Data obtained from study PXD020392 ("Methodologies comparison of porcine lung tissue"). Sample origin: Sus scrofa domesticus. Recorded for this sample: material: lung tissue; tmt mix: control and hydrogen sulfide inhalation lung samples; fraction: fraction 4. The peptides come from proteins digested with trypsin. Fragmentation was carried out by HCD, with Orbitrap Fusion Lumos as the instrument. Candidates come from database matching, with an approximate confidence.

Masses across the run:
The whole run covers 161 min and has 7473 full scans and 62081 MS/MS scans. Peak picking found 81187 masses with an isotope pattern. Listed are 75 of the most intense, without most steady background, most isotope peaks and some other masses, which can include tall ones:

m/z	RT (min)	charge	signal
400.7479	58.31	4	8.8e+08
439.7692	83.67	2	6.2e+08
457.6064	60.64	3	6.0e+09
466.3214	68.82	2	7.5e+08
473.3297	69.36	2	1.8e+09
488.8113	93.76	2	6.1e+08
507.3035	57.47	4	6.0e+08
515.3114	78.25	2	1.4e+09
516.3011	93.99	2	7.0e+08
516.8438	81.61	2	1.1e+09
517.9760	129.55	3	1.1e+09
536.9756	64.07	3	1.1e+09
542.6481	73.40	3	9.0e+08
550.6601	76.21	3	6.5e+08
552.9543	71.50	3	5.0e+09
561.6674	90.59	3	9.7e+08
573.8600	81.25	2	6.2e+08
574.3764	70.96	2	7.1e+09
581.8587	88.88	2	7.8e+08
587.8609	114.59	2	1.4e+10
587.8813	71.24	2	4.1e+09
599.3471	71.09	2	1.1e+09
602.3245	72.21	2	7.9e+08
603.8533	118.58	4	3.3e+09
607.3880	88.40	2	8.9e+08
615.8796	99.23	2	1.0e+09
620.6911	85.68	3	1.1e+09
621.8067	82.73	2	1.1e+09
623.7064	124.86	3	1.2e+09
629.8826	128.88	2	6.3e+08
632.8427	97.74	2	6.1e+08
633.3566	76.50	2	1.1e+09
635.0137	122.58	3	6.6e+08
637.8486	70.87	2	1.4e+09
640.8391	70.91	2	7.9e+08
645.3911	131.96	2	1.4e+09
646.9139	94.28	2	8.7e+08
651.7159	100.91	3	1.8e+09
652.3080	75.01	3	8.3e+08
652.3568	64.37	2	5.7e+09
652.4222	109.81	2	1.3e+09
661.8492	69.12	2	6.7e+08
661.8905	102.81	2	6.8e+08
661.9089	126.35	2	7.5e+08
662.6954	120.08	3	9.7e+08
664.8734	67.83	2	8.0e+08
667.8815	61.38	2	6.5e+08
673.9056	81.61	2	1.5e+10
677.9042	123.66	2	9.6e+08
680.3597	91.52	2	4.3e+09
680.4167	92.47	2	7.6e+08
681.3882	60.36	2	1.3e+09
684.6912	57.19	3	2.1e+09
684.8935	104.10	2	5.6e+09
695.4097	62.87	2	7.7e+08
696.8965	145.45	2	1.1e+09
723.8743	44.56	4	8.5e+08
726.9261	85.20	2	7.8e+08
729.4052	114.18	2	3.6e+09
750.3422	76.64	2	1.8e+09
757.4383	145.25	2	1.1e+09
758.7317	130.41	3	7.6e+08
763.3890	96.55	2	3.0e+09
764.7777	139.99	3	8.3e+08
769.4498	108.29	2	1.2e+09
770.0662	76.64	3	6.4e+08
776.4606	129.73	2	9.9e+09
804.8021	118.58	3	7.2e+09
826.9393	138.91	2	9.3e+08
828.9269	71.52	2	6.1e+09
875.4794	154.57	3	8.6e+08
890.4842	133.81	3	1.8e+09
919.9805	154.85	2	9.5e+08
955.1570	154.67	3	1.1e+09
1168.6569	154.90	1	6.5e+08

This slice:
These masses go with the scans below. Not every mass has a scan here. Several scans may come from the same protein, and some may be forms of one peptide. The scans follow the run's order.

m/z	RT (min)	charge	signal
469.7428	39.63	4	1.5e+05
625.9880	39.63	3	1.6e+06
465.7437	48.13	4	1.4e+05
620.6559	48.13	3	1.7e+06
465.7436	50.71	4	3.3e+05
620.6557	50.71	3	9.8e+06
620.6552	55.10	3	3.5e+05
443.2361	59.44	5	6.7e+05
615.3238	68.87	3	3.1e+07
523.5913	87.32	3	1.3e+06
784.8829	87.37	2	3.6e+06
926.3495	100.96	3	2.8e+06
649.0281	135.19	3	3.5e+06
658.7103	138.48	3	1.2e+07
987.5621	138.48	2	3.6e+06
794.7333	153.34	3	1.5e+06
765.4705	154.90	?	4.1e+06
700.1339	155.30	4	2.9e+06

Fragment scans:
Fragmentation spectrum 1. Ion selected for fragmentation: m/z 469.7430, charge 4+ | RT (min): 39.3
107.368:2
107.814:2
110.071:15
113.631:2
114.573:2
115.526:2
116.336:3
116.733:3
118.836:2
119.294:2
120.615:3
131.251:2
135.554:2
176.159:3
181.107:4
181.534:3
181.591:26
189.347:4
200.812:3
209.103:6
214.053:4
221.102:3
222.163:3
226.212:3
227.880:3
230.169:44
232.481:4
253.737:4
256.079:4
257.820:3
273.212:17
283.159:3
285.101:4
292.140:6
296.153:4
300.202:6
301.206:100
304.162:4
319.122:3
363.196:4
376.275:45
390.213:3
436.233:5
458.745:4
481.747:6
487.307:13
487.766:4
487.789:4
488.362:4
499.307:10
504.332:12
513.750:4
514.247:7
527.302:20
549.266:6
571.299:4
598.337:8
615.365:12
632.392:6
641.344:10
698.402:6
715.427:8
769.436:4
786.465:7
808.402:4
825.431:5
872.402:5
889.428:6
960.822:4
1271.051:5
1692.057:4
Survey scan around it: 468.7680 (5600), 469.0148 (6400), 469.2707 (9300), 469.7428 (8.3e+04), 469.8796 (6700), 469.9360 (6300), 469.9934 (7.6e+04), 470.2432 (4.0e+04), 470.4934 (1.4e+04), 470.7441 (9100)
Top hit: [+229.1629]-APENTM[+15.9949]HAM[+15.9949]QQK[+229.1629], probability 99%
Protein: a variant or close relative of Alpha-actinin-4 isoform 1 (A0A481CHK3)
Assignments:
  110.07 Imm-H
  181.11 internal-HA-CO
  209.10 internal-HA
  230.17 intact tag
  273.21 a1
  285.10 internal-M[+15.9949]H
  301.21 b1
  376.28 y1
  390.21 y4(2+)
  487.31 y2-NH3
  499.31 a3
  504.33 y2
  513.75 b7(2+)
  527.30 b3
  549.27 b8(2+)
  615.37 y3-NH3
  632.39 y3
  641.34 b4
  715.43 y4-CH4SO
  786.47 y5-CH4SO
  825.43 b6-CH4SO
  872.40 b6-NH3
  889.43 b6

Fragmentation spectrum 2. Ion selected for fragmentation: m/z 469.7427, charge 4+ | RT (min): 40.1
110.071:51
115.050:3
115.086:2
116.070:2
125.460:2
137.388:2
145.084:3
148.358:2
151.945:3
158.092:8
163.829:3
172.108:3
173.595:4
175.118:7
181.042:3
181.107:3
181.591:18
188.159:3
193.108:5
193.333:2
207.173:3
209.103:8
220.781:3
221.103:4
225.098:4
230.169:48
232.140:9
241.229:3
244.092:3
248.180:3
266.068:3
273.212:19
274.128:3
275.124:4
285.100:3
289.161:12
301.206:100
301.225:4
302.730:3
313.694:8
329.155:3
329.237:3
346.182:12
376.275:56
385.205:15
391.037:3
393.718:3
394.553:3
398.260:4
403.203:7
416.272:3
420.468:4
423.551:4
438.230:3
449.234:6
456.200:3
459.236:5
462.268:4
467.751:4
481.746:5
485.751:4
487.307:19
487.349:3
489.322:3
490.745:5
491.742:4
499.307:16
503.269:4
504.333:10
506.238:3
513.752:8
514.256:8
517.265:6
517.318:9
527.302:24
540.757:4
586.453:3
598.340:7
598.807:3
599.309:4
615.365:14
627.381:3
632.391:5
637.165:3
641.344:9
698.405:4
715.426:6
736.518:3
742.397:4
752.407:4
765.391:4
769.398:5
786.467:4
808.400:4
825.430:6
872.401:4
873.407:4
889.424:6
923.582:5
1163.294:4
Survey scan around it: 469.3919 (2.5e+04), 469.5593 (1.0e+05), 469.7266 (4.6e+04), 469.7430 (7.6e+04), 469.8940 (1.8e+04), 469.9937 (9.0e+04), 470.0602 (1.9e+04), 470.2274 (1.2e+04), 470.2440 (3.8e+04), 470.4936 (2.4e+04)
Same precursor as scan 1. The peaks in common include that scan's b1, b3, b4, b6, y1, y2 and y3.
Top hit: [+229.1629]-APENTM[+15.9949]HAM[+15.9949]QQK[+229.1629], probability 99%
Protein: a variant or close relative of Alpha-actinin-4 isoform 1 (A0A481CHK3)
Assignments:
  110.07 Imm-H
  181.11 internal-HA-CO
  209.10 internal-HA
  230.17 intact tag
  244.09 internal-EN
  273.21 a1
  285.10 internal-M[+15.9949]H
  301.21 b1
  376.28 y1
  398.26 b2
  485.75 y6-NH3(2+)
  487.31 y2-NH3
  499.31 a3
  504.33 y2
  527.30 b3
  540.76 b8-NH3(2+)
  615.37 y3-NH3
  632.39 y3
  641.34 b4
  715.43 y4-CH4SO
  742.40 b5
  786.47 y5-CH4SO
  825.43 b6-CH4SO
  872.40 b6-NH3
  873.41 b6-NH3 isotope
  889.42 b6

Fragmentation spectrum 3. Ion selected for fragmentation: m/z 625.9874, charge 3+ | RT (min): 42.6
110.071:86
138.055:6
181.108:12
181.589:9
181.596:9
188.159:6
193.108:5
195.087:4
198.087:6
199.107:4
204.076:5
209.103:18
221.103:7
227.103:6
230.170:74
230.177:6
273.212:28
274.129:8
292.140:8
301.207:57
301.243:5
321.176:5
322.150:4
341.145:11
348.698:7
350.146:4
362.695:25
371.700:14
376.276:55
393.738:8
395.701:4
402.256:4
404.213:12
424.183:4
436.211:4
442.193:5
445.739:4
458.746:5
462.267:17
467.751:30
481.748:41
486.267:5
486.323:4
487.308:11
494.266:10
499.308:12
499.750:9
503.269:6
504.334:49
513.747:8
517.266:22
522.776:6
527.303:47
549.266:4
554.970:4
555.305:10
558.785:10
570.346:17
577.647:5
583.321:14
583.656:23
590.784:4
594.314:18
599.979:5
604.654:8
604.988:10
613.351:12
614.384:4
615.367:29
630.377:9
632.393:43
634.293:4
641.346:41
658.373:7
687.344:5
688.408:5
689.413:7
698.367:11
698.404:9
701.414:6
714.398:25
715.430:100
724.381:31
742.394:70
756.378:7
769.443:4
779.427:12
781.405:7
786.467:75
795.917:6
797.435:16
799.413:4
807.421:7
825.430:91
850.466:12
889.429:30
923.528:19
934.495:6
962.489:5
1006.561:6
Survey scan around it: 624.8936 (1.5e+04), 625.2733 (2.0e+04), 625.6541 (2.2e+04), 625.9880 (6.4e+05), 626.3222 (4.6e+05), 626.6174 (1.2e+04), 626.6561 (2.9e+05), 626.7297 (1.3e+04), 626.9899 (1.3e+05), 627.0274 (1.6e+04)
Same neutral mass as scan 2, at another charge, but 3 min later. Shared peaks include that scan's b1, b3, b4, b5, b6, y1, y2 and y3.
Top hit: [+229.1629]-APENTM[+15.9949]HAM[+15.9949]QQK[+229.1629], probability 99%
Protein: a variant or close relative of Alpha-actinin-4 isoform 1 (A0A481CHK3)
Assignments:
  110.07 Imm-H
  230.17 intact tag
  273.21 a1
  301.21 b1
  341.15 internal-PEN
  376.28 y1
  442.19 internal-PENT
  462.27 y6-CH4SO(2+)
  486.32 y2-H2O
  487.31 y2-NH3
  494.27 y6(2+)
  499.31 a3
  504.33 y2
  513.75 b7(2+)
  527.30 b3
  549.27 b8(2+)
  604.65 parent-CH4SO(3+)
  604.99 parent-CH4SO(3+) isotope
  613.35 a4
  614.38 y3-H2O
  615.37 y3-NH3
  632.39 y3
  641.35 b4
  714.40 a5
  715.43 y4-CH4SO
  724.38 b5-H2O
  742.39 b5
  779.43 y4
  786.47 y5-CH4SO
  825.43 b6-CH4SO
  850.47 y5
  889.43 b6
  923.53 y6-CH4SO
  962.49 b7-CH4SO

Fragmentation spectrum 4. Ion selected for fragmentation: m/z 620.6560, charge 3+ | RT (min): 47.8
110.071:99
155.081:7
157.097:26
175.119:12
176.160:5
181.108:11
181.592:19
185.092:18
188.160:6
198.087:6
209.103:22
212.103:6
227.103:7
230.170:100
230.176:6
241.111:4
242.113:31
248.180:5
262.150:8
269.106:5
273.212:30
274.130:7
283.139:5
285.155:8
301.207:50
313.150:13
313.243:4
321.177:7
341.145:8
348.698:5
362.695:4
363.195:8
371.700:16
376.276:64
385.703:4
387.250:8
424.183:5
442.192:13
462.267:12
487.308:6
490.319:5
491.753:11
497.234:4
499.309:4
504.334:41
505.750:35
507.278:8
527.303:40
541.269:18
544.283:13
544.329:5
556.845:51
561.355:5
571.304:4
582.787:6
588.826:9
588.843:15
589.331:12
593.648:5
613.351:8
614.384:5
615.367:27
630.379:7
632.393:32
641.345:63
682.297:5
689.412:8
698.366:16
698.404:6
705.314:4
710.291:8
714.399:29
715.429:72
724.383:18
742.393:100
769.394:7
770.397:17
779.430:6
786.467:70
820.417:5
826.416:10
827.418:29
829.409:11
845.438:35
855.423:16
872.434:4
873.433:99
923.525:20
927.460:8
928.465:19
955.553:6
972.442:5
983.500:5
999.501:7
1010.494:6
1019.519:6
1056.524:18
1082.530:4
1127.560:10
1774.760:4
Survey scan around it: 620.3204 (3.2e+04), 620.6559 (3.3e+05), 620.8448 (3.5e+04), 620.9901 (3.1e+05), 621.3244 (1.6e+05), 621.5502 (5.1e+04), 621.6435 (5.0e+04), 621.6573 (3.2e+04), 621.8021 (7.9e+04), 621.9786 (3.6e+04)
Compared with scan 3, the neutral mass is about 15.99 Da lighter. Shared peaks include that scan's b1, b3, b4, b5, y1, y2, y3 and y4. Shifted by that mass, divided by the ion's charge: that scan's b6 to 873.43, b7(2+) to 505.75, b8(2+) to 541.27.
Top hit: [+229.1629]-APENTMHAM[+15.9949]QQK[+229.1629], probability 99%
Protein: a variant or close relative of Alpha-actinin-4 isoform 1 (A0A481CHK3)
Assignments:
  110.07 Imm-H
  181.11 internal-HA-CO
  209.10 internal-HA
  227.10 internal-PE
  230.17 intact tag
  241.11 internal-MH-CO
  269.11 internal-MH
  273.21 a1
  301.21 b1
  341.15 internal-PEN
  376.28 y1
  442.19 internal-PENT
  487.31 y2-NH3
  497.23 b7-NH3(2+)
  499.31 a3
  504.33 y2
  505.75 b7(2+)
  527.30 b3
  541.27 b8(2+)
  613.35 a4
  614.38 y3-H2O
  615.37 y3-NH3
  632.39 y3
  641.35 b4
  710.29 internal-PENTMH
  714.40 a5
  715.43 y4-CH4SO
  724.38 b5-H2O
  742.39 b5
  779.43 y4
  786.47 y5-CH4SO
  845.44 a6
  855.42 b6-H2O
  873.43 b6
  923.53 y6-CH4SO
  1010.49 b7

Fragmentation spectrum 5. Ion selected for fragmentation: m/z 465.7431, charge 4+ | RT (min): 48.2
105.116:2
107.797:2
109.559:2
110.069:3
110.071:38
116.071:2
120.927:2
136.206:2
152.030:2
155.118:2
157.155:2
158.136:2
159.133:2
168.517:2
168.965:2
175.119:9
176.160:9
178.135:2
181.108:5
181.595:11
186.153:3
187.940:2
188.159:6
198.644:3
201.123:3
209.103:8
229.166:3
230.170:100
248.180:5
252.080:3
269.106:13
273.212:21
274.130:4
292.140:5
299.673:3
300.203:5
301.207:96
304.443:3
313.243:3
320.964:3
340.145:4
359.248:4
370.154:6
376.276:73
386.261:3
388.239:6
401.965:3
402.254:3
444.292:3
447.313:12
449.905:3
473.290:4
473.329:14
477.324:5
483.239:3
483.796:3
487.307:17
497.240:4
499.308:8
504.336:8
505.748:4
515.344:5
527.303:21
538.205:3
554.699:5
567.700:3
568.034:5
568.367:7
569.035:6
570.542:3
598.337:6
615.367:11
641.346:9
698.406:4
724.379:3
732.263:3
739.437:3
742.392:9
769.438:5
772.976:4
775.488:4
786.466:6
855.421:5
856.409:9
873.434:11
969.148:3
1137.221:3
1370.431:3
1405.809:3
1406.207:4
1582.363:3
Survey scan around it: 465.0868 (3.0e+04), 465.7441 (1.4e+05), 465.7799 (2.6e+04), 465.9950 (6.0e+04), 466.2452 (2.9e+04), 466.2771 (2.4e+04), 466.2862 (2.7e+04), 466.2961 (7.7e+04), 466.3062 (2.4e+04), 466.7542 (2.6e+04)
Same neutral mass as scan 4, at another charge and at about the same time. Recurring here: scan 4's b1, b3, b4, b5, b6, b7(2+), y1 and y2.
Top hit: [+229.1629]-APENTMHAM[+15.9949]QQK[+229.1629], probability 99%
Protein: a variant or close relative of Alpha-actinin-4 isoform 1 (A0A481CHK3)
Assignments:
  110.07 Imm-H
  181.11 internal-HA-CO
  209.10 internal-HA
  230.17 intact tag
  269.11 internal-MH
  273.21 a1
  301.21 b1
  340.15 internal-MHA
  359.25 y1-NH3
  370.15 internal-TMH
  376.28 y1
  487.31 y2-NH3
  497.24 b7-NH3(2+)
  499.31 a3
  504.34 y2
  505.75 b7(2+)
  527.30 b3
  615.37 y3-NH3
  641.35 b4
  724.38 b5-H2O
  742.39 b5
  786.47 y5-CH4SO
  855.42 b6-H2O
  856.41 b6-NH3
  873.43 b6

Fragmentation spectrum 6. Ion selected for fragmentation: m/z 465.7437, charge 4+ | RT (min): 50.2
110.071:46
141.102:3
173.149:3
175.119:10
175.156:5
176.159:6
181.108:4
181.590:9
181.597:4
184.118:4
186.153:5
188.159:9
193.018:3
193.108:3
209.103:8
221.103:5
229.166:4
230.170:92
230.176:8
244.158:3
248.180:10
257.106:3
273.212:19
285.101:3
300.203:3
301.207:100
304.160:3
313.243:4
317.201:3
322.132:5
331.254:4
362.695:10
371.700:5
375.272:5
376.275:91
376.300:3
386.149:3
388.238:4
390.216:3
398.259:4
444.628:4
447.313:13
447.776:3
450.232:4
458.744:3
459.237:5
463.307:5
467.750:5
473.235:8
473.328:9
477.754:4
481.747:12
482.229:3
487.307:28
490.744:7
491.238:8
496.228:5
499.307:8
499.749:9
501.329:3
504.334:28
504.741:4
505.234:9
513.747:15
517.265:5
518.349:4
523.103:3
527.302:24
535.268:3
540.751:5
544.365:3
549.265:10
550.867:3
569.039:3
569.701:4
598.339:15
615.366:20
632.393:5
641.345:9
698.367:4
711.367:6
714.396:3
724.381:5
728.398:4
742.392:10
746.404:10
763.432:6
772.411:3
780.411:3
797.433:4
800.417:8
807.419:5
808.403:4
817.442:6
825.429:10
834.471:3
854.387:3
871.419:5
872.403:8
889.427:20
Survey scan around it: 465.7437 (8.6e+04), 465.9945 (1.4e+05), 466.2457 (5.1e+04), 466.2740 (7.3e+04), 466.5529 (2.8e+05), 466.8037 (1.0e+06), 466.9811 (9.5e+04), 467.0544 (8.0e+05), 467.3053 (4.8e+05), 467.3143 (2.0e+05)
The same neutral mass as scan 4, at another charge, but 2 min later. A modification may sit on another residue here, which would move the fragments between the two sites. Recurring here: scan 4's b1, b3, b4, b5, y1, y2 and y3.
Top hit: [+229.1629]-APENTM[+15.9949]HAMQQK[+229.1629], probability 99%
Protein: a variant or close relative of Alpha-actinin-4 isoform 1 (A0A481CHK3)
Assignments:
  110.07 Imm-H
  181.11 internal-HA-CO
  209.10 internal-HA
  230.17 intact tag
  244.16 y2-NH3(2+)
  257.11 internal-M[+15.9949]H-CO
  273.21 a1
  285.10 internal-M[+15.9949]H
  301.21 b1
  376.28 y1
  386.15 internal-TM[+15.9949]H
  398.26 b2
  477.75 y6-NH3(2+)
  487.31 y2-NH3
  499.31 a3
  504.33 y2
  504.74 b7-H2O(2+)
  505.23 b7-NH3(2+)
  513.75 b7(2+)
  527.30 b3
  540.75 b8-NH3(2+)
  549.27 b8(2+)
  615.37 y3-NH3
  632.39 y3
  641.35 b4
  714.40 a5
  724.38 b5-H2O
  742.39 b5
  746.40 y4-NH3
  763.43 y4
  817.44 y5-NH3
  825.43 b6-CH4SO
  834.47 y5
  871.42 b6-H2O
  872.40 b6-NH3
  889.43 b6

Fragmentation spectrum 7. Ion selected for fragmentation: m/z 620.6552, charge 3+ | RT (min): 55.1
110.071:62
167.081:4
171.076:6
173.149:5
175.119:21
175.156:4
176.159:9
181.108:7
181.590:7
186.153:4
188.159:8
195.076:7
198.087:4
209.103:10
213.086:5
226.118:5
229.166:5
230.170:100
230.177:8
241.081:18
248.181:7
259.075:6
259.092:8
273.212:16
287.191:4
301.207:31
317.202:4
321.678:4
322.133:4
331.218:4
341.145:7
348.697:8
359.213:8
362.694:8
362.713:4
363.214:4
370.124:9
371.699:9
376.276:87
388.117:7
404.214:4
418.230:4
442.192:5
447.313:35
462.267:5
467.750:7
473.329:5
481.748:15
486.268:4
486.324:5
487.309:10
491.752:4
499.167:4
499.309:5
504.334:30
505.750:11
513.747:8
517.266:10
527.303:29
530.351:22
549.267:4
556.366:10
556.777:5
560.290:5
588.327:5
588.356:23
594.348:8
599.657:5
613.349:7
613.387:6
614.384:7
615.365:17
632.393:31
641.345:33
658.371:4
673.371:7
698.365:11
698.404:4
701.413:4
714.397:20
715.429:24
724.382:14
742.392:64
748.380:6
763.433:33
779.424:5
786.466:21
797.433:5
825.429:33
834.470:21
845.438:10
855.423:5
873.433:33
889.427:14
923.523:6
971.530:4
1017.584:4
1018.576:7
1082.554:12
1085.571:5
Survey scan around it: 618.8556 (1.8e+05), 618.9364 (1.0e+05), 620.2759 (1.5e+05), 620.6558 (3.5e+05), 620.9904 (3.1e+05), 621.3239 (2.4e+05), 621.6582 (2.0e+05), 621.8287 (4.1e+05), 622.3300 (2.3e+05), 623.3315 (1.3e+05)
Same neutral mass as scan 5, at another charge, but 7 min later. A modification may sit on another residue here, which would move the fragments between the two sites. Recurring here: scan 5's b1, b3, b4, b5, y1 and y2.
Top hit: [+229.1629]-APENTM[+15.9949]HAMQQK[+229.1629], probability 99%
Protein: a variant or close relative of Alpha-actinin-4 isoform 1 (A0A481CHK3)
Assignments:
  110.07 Imm-H
  230.17 intact tag
  273.21 a1
  301.21 b1
  341.15 internal-PEN
  376.28 y1
  442.19 internal-PENT
  486.27 y6(2+)
  486.32 y2-H2O
  487.31 y2-NH3
  499.31 a3
  504.33 y2
  513.75 b7(2+)
  527.30 b3
  549.27 b8(2+)
  613.35 a4
  614.38 y3-H2O
  615.37 y3-NH3
  632.39 y3
  641.35 b4
  714.40 a5
  724.38 b5-H2O
  742.39 b5
  763.43 y4
  825.43 b6-CH4SO
  834.47 y5
  889.43 b6
  971.53 y6

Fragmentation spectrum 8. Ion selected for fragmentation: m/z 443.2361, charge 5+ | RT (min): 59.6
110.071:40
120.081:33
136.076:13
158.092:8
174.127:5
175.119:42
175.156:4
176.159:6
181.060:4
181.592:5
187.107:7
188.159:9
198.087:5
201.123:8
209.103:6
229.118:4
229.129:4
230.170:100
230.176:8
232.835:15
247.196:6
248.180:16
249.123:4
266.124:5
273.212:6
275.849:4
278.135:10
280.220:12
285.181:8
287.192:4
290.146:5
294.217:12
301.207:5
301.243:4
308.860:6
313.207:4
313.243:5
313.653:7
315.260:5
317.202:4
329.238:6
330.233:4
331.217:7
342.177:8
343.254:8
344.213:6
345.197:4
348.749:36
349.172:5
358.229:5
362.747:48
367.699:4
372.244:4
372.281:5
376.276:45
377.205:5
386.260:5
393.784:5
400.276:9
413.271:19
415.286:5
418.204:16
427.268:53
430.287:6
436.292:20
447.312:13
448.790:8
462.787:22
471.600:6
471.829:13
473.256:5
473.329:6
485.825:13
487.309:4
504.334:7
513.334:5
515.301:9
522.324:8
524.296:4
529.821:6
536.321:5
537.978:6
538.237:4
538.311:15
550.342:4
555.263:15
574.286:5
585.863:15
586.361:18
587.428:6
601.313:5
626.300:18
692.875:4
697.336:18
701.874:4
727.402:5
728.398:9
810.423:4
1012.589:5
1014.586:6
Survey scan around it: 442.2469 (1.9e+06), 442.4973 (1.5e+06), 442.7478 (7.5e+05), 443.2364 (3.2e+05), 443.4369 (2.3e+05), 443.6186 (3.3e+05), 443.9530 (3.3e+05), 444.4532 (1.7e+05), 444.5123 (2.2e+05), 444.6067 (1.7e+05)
Top hit: [+229.1629]-K[+229.1629]HEAFESDLAAHQDR, probability 99%
Protein: Alpha-actinin-4 isoform 1 (A0A481CHK3)
Assignments:
  110.07 Imm-H
  120.08 Imm-F
  158.09 y1-NH3
  175.12 y1
  230.17 intact tag
  278.14 y4(2+)
  285.18 b3(3+)
  290.15 y2
  294.22 b1(2+)
  308.86 b4(3+)
  313.65 y5(2+)
  349.17 y6(2+)
  362.75 b2(2+)
  418.20 y3
  427.27 b3(2+)
  462.79 b4(2+)
  536.32 b5(2+)
  538.24 y4-NH3
  555.26 y4
  587.43 b1
  626.30 y5
  697.34 y6
  701.87 b8(2+)
  810.42 y7

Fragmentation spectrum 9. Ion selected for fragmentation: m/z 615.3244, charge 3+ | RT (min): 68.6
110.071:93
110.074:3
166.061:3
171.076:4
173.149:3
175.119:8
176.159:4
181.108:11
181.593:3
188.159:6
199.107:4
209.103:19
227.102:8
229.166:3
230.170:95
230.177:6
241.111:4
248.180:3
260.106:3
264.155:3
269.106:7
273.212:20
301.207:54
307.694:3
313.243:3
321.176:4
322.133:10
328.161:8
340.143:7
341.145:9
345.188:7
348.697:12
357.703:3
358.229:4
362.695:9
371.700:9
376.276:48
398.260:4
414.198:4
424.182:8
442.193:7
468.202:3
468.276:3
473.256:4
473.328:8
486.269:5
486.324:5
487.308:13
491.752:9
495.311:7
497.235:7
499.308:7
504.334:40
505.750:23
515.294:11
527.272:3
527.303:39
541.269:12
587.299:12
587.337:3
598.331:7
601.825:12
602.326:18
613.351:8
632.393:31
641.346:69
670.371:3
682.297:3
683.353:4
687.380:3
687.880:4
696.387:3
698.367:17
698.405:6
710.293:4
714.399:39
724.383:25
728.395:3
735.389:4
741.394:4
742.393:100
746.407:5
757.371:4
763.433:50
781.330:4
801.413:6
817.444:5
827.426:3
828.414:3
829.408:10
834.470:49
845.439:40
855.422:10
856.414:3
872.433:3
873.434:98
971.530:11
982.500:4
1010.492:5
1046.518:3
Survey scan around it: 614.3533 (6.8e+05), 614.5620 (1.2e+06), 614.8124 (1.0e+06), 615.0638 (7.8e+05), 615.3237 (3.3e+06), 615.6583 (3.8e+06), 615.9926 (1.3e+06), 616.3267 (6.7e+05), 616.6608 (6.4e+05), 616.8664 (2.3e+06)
Compared with scan 5, this peptide measures about 15.99 Da lighter. Shared peaks include scan 5's b1, b3, b4, b5, b6, b7(2+), y1 and y2.
Top hit: [+229.1629]-APENTMHAMQQK[+229.1629], probability 99%
Protein: a variant or close relative of Alpha-actinin-4 isoform 1 (A0A481CHK3)
Assignments:
  110.07 Imm-H
  181.11 internal-HA-CO
  199.11 internal-PE-CO
  209.10 internal-HA
  227.10 internal-PE
  230.17 intact tag
  241.11 internal-MH-CO
  260.11 internal-MQ
  269.11 internal-MH
  273.21 a1
  301.21 b1
  340.14 internal-MHA
  341.15 internal-PEN
  376.28 y1
  398.26 b2
  442.19 internal-PENT
  468.20 internal-HAMQ
  486.27 y6(2+)
  486.32 y2-H2O
  487.31 y2-NH3
  497.24 b7-NH3(2+)
  499.31 a3
  504.33 y2
  505.75 b7(2+)
  527.30 b3
  541.27 b8(2+)
  613.35 a4
  632.39 y3
  641.35 b4
  710.29 internal-PENTMH
  714.40 a5
  724.38 b5-H2O
  742.39 b5
  746.41 y4-NH3
  763.43 y4
  817.44 y5-NH3
  834.47 y5
  845.44 a6
  855.42 b6-H2O
  856.41 b6-NH3
  873.43 b6
  971.53 y6
  982.50 a7
  1010.49 b7

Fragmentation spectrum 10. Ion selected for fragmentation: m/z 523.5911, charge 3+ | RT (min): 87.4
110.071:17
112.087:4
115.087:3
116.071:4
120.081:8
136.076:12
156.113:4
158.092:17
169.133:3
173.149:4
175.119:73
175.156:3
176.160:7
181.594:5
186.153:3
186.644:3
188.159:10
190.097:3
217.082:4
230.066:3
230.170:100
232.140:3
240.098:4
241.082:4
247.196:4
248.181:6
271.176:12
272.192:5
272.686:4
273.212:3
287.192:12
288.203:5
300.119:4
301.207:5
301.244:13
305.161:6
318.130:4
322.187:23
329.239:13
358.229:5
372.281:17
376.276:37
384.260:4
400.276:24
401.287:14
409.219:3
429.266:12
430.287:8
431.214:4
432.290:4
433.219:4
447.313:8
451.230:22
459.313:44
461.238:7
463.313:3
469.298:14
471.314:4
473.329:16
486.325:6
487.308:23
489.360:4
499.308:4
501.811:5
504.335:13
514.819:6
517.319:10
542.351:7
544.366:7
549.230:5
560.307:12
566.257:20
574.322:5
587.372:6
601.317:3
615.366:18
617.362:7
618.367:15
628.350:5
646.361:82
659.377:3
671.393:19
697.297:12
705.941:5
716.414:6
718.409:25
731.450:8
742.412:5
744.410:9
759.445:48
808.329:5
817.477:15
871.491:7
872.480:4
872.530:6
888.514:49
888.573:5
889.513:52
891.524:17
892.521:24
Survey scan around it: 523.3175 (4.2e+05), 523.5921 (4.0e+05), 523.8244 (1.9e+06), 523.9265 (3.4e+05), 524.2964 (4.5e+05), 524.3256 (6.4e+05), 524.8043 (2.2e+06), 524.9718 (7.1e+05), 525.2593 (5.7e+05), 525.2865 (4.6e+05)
Top hit: [+229.1629]-GISQEQMN[+0.9840]EFR, probability 99%
Protein: a variant or close relative of Alpha-actinin-4 isoform 1 (A0A481CHK3)
Assignments:
  112.09 Imm-R-NH3
  120.08 Imm-F
  158.09 y1-NH3
  175.12 y1
  230.17 intact tag
  287.19 b1
  305.16 y2-NH3
  322.19 y2
  372.28 a2
  400.28 b2
  433.22 y3-H2O
  451.23 y3
  459.31 a3
  469.30 b3-H2O
  487.31 b3
  549.23 y4-NH3
  566.26 y4
  587.37 a4
  615.37 b4
  697.30 y5
  716.41 a5
  744.41 b5
  808.33 y6-NH3

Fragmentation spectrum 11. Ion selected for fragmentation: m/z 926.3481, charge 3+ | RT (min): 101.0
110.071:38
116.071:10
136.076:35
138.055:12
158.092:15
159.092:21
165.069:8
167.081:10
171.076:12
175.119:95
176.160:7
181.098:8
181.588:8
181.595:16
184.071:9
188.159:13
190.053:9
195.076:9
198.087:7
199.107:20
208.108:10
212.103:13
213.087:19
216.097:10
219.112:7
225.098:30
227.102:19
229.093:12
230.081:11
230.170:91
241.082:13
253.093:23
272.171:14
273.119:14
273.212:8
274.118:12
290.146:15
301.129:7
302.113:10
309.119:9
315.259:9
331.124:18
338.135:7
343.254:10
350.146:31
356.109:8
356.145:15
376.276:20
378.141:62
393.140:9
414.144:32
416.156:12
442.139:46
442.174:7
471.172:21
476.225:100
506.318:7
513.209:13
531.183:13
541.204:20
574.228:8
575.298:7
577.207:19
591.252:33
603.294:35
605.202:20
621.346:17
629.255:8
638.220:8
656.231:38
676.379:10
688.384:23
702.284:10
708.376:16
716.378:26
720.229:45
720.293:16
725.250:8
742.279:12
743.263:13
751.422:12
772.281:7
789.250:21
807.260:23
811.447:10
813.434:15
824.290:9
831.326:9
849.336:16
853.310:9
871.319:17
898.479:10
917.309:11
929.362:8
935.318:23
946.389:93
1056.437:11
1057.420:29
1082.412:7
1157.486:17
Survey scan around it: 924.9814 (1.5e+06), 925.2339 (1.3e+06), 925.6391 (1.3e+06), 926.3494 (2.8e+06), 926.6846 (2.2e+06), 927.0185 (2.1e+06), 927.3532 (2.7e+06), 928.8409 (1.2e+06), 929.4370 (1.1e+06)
Top hit: [+42.0106]-M[+15.9949]DHYDSQQTNDYM[+15.9949]QPEEDWDR, probability 99%
Protein: Alpha-actinin-4 isoform 1 (A0A481CHK3)
Assignments:
  110.07 Imm-H
  136.08 Imm-Y
  158.09 y1-NH3
  159.09 Imm-W
  175.12 y1
  190.05 b1
  198.09 internal-SQ-H2O
  199.11 internal-PE-CO
  216.10 internal-SQ
  225.10 internal-DH-CO
  227.10 internal-PE
  241.08 b2-CH4SO
  253.09 internal-DH
  273.12 y2-NH3
  274.12 internal-DW-CO
  290.15 y2
  301.13 internal-HY
  302.11 internal-DW
  331.12 internal-DSQ
  338.14 internal-PEE-H2O
  356.15 internal-PEE
  378.14 b3-CH4SO
  393.14 internal-NDY
  414.14 a3
  416.16 internal-DHY
  442.14 b3
  471.17 internal-PEED
  476.23 y3
  531.18 internal-DHYD
  541.20 b4-CH4SO
  574.23 y4-NH3
  577.21 a4
  591.25 y4
  605.20 b4
  656.23 b5-CH4SO
  702.28 y5-H2O
  720.23 b5
  720.29 y5
  743.26 b6-CH4SO
  772.28 internal-PEEDWD
  789.25 b6-H2O
  807.26 b6
  831.33 y6-H2O
  849.34 y6
  871.32 b7-CH4SO
  917.31 b7-H2O
  929.36 y7-NH3
  935.32 b7
  946.39 y7
  1056.44 y8-H2O
  1057.42 y8-NH3
  1157.49 y9-CH4SO

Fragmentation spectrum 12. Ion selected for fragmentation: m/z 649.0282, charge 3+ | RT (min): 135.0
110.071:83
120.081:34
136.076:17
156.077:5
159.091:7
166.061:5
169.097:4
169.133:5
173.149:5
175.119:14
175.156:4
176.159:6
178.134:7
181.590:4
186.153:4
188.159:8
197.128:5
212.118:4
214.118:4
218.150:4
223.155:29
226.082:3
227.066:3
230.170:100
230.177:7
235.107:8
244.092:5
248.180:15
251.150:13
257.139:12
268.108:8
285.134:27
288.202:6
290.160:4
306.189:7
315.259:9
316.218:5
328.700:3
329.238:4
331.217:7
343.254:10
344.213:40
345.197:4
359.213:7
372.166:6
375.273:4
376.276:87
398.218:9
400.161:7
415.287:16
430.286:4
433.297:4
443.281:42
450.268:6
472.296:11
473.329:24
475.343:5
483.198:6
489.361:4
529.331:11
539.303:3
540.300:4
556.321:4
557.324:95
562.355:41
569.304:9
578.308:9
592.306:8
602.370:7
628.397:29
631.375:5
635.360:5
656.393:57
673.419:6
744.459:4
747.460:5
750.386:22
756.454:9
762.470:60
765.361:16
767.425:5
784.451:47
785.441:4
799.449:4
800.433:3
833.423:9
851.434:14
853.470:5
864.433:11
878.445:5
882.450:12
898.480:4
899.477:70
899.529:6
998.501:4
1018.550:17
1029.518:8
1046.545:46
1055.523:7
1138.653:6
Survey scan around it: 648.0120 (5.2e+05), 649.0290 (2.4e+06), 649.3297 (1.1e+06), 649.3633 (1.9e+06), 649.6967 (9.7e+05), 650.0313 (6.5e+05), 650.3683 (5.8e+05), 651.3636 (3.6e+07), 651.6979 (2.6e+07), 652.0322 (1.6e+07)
Top hit: [+229.1629]-NVNVQN[+0.9840]FHISWK[+229.1629], probability 98%
Protein: a variant or close relative of Alpha-actinin-4 isoform 1 (A0A481CHK3)
Assignments:
  110.07 Imm-H
  120.08 Imm-F
  159.09 Imm-W
  214.12 internal-VN
  223.16 internal-HI-CO
  230.17 intact tag
  244.09 internal-QN[+0.9840]
  251.15 internal-HI
  257.14 internal-FH-CO
  285.13 internal-FH
  316.22 a1
  344.21 b1
  376.28 y1
  398.22 internal-FHI
  400.16 internal-N[+0.9840]FH
  415.29 a2
  443.28 b2
  450.27 y5(2+)
  529.33 a3
  540.30 b3-NH3
  557.32 b3
  562.36 y2
  592.31 b8(2+)
  628.40 a4
  631.38 y3-H2O
  656.39 b4
  744.46 y4-H2O
  756.45 a5
  762.47 y4
  767.43 b5-NH3
  784.45 b5
  882.45 b6-NH3
  899.48 b6
  899.53 y5
  1018.55 a7
  1029.52 b7-NH3
  1046.55 b7

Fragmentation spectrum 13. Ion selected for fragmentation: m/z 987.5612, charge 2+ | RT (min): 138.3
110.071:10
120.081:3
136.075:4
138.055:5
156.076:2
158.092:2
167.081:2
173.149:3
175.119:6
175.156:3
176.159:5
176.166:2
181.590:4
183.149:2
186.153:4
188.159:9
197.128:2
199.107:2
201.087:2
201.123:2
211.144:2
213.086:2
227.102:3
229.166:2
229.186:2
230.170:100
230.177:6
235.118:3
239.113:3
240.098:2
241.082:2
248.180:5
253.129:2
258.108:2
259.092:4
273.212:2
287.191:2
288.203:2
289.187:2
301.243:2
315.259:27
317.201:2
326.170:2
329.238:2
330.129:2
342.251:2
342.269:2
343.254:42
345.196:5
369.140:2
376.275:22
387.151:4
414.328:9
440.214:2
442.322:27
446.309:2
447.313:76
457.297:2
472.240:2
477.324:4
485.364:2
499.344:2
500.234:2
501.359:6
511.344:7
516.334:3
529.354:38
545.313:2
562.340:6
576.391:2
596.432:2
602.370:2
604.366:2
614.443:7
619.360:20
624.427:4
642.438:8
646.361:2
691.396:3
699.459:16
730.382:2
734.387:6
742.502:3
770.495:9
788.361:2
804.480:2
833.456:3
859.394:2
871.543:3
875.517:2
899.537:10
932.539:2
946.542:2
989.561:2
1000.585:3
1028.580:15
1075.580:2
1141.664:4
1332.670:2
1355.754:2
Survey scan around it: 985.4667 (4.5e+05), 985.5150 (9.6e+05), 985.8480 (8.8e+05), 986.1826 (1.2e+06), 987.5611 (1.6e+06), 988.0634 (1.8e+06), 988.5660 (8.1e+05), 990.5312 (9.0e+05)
Top hit: [+229.1629]-LVSIGAEEIVDGN[+0.9840]AK[+229.1629], probability 99%
Protein: a variant or close relative of Alpha-actinin-4 isoform 1 (A0A481CHK3)
Assignments:
  201.09 internal-AE
  201.12 internal-SI
  230.17 intact tag
  240.10 internal-GAE-H2O
  241.08 internal-EE-H2O
  258.11 internal-GAE
  259.09 internal-EE
  315.26 a1
  330.13 internal-AEE
  343.25 b1
  376.28 y1
  387.15 internal-GAEE
  414.33 a2
  442.32 b2
  447.31 y2
  501.36 a3
  511.34 b3-H2O
  529.35 b3
  545.31 y3-NH3
  562.34 y3
  614.44 a4
  619.36 y4
  624.43 b4-H2O
  642.44 b4
  699.46 b5
  734.39 y5
  742.50 a6
  770.50 b6
  833.46 y6
  871.54 a7
  899.54 b7
  946.54 y7
  1000.59 a8
  1028.58 b8
  1075.58 y8
  1141.66 b9
  1332.67 y11
  1355.75 b11

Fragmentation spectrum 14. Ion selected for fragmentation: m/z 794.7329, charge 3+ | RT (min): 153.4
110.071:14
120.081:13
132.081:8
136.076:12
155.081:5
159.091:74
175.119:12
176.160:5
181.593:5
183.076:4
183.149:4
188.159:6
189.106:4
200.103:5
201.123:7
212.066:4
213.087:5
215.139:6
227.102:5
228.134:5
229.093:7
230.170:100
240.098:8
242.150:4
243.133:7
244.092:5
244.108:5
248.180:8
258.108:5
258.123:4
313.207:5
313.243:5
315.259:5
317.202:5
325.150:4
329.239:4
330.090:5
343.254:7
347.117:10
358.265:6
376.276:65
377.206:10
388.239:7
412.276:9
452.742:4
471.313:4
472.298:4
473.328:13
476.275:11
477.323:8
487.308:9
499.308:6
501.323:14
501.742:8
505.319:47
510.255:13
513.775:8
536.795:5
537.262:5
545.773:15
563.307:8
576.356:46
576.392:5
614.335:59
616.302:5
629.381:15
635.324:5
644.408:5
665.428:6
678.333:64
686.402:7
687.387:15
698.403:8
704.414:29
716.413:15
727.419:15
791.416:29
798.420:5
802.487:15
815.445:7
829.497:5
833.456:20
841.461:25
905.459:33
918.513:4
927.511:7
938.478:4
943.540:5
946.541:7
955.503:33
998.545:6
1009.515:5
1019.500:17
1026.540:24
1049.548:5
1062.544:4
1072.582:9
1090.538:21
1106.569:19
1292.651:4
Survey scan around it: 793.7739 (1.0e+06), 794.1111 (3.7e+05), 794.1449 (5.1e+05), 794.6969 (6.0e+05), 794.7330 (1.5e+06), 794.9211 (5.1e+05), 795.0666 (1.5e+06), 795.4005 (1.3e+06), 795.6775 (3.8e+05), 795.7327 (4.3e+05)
Top hit: [+229.1629]-M[+15.9949]VSDINNAWGCLEQAEK[+229.1629], probability 99%
Protein: Alpha-actinin-4 isoform 1 (A0A481CHK3)
Assignments:
  159.09 Imm-W
  200.10 internal-QA
  215.14 internal-LE-CO
  228.13 internal-IN
  229.09 internal-NN
  230.17 intact tag
  240.10 internal-EQ-H2O
  243.13 internal-LE
  244.11 internal-WG
  258.11 internal-EQ
  258.12 internal-AW
  347.12 internal-WGC
  358.27 y1-H2O
  376.28 y1
  377.21 b1
  412.28 b2-CH4SO
  476.28 b2
  487.31 y2-H2O
  499.31 b3-CH4SO
  505.32 y2
  563.31 b3
  576.36 y3
  614.34 b4-CH4SO
  678.33 b4
  686.40 y4-H2O
  687.39 y4-NH3
  704.41 y4
  727.42 b5-CH4SO
  791.42 b5
  815.45 y5-H2O
  833.46 y5
  841.46 b6-CH4SO
  905.46 b6
  946.54 y6
  955.50 b7-CH4SO
  1019.50 b7
  1026.54 b8-CH4SO
  1049.55 y7
  1062.54 a8
  1090.54 b8
  1106.57 y8
  1292.65 y9

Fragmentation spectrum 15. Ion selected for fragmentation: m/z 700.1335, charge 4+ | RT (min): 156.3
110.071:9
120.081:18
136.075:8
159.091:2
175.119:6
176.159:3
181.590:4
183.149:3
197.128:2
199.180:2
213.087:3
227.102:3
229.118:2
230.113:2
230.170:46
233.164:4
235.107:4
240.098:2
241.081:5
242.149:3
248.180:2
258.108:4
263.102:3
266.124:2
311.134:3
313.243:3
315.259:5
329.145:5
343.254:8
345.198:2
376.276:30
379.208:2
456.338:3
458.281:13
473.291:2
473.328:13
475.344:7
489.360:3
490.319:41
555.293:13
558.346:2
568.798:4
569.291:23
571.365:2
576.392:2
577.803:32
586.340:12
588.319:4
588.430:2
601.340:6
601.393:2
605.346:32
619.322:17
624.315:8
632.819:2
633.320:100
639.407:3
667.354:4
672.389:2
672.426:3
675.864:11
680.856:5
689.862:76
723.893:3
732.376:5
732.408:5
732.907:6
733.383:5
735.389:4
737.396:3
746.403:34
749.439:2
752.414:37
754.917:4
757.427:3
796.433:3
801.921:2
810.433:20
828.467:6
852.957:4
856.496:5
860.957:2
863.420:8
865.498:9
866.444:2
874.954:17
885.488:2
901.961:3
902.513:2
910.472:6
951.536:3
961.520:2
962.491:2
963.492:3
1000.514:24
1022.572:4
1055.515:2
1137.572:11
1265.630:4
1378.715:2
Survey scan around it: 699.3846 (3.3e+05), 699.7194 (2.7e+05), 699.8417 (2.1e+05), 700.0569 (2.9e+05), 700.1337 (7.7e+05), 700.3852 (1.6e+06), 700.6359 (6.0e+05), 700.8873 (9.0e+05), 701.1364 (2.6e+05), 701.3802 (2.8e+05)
Top hit: [+229.1629]-IDQLEGDHQLIQEALIFDNK[+229.1629], probability 99%
Protein: a variant or close relative of Alpha-actinin-4 isoform 1 (A0A481CHK3)
Assignments:
  110.07 Imm-H
  120.08 Imm-F
  230.11 internal-QE-CO
  230.17 intact tag
  235.11 internal-FD-CO
  240.10 internal-QE-H2O
  242.15 internal-QL
  258.11 internal-QE
  263.10 internal-FD
  266.12 internal-HQ
  311.13 internal-QEA-H2O
  315.26 a1
  329.15 internal-QEA
  343.25 b1
  376.28 y1
  379.21 internal-HQL
  458.28 b2
  473.29 y2-NH3
  490.32 y2
  558.35 a3
  569.29 b8(2+)
  586.34 b3
  588.32 y3-NH3
  605.35 y3
  624.32 b9-H2O(2+)
  633.32 b9(2+)
  680.86 b10-H2O(2+)
  689.86 b10(2+)
  735.39 y4-NH3
  737.40 b11-H2O(2+)
  746.40 b11(2+)
  752.41 y4
  801.92 b12-NH3(2+)
  810.43 b12(2+)
  828.47 b5
  865.50 y5
  866.44 b13-NH3(2+)
  874.95 b13(2+)
  885.49 b6
  901.96 b14-NH3(2+)
  910.47 b14(2+)
  1000.51 b7
  1137.57 b8
  1265.63 b9
  1378.72 b10

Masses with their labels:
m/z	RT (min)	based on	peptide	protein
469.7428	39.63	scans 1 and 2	[+229.1629]-APENTM[+15.9949]HAM[+15.9949]QQK[+229.1629]	a variant or close relative of Alpha-actinin-4 isoform 1 (A0A481CHK3)
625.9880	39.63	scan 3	[+229.1629]-APENTM[+15.9949]HAM[+15.9949]QQK[+229.1629]	a variant or close relative of Alpha-actinin-4 isoform 1 (A0A481CHK3)
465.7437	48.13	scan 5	[+229.1629]-APENTMHAM[+15.9949]QQK[+229.1629]	a variant or close relative of Alpha-actinin-4 isoform 1 (A0A481CHK3)
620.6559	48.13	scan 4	[+229.1629]-APENTMHAM[+15.9949]QQK[+229.1629]	a variant or close relative of Alpha-actinin-4 isoform 1 (A0A481CHK3)
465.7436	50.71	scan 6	[+229.1629]-APENTM[+15.9949]HAMQQK[+229.1629]	a variant or close relative of Alpha-actinin-4 isoform 1 (A0A481CHK3)
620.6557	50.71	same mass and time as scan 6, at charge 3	[+229.1629]-APENTM[+15.9949]HAMQQK[+229.1629]	a variant or close relative of Alpha-actinin-4 isoform 1 (A0A481CHK3)
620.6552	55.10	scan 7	[+229.1629]-APENTM[+15.9949]HAMQQK[+229.1629]	a variant or close relative of Alpha-actinin-4 isoform 1 (A0A481CHK3)
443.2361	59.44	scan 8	[+229.1629]-K[+229.1629]HEAFESDLAAHQDR	Alpha-actinin-4 isoform 1 (A0A481CHK3)
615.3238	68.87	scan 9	[+229.1629]-APENTMHAMQQK[+229.1629]	a variant or close relative of Alpha-actinin-4 isoform 1 (A0A481CHK3)
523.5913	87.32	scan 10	[+229.1629]-GISQEQMN[+0.9840]EFR	a variant or close relative of Alpha-actinin-4 isoform 1 (A0A481CHK3)
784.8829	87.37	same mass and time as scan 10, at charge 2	[+229.1629]-GISQEQMN[+0.9840]EFR	a variant or close relative of Alpha-actinin-4 isoform 1 (A0A481CHK3)
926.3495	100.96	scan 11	[+42.0106]-M[+15.9949]DHYDSQQTNDYM[+15.9949]QPEEDWDR	Alpha-actinin-4 isoform 1 (A0A481CHK3)
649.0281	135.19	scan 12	[+229.1629]-NVNVQN[+0.9840]FHISWK[+229.1629]	a variant or close relative of Alpha-actinin-4 isoform 1 (A0A481CHK3)
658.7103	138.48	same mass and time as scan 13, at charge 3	[+229.1629]-LVSIGAEEIVDGN[+0.9840]AK[+229.1629]	a variant or close relative of Alpha-actinin-4 isoform 1 (A0A481CHK3)
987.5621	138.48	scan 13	[+229.1629]-LVSIGAEEIVDGN[+0.9840]AK[+229.1629]	a variant or close relative of Alpha-actinin-4 isoform 1 (A0A481CHK3)
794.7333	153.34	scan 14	[+229.1629]-M[+15.9949]VSDINNAWGCLEQAEK[+229.1629]	Alpha-actinin-4 isoform 1 (A0A481CHK3)
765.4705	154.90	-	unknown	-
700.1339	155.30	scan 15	[+229.1629]-IDQLEGDHQLIQEALIFDNK[+229.1629]	a variant or close relative of Alpha-actinin-4 isoform 1 (A0A481CHK3)

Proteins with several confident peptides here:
- Scans 1, 2, 3, 4, 5, 6, 7, 8, 9, 10, 11, 12, 13, 14 and 15: 8 peptides of Alpha-actinin-4 isoform 1 (A0A481CHK3) or of its close relatives.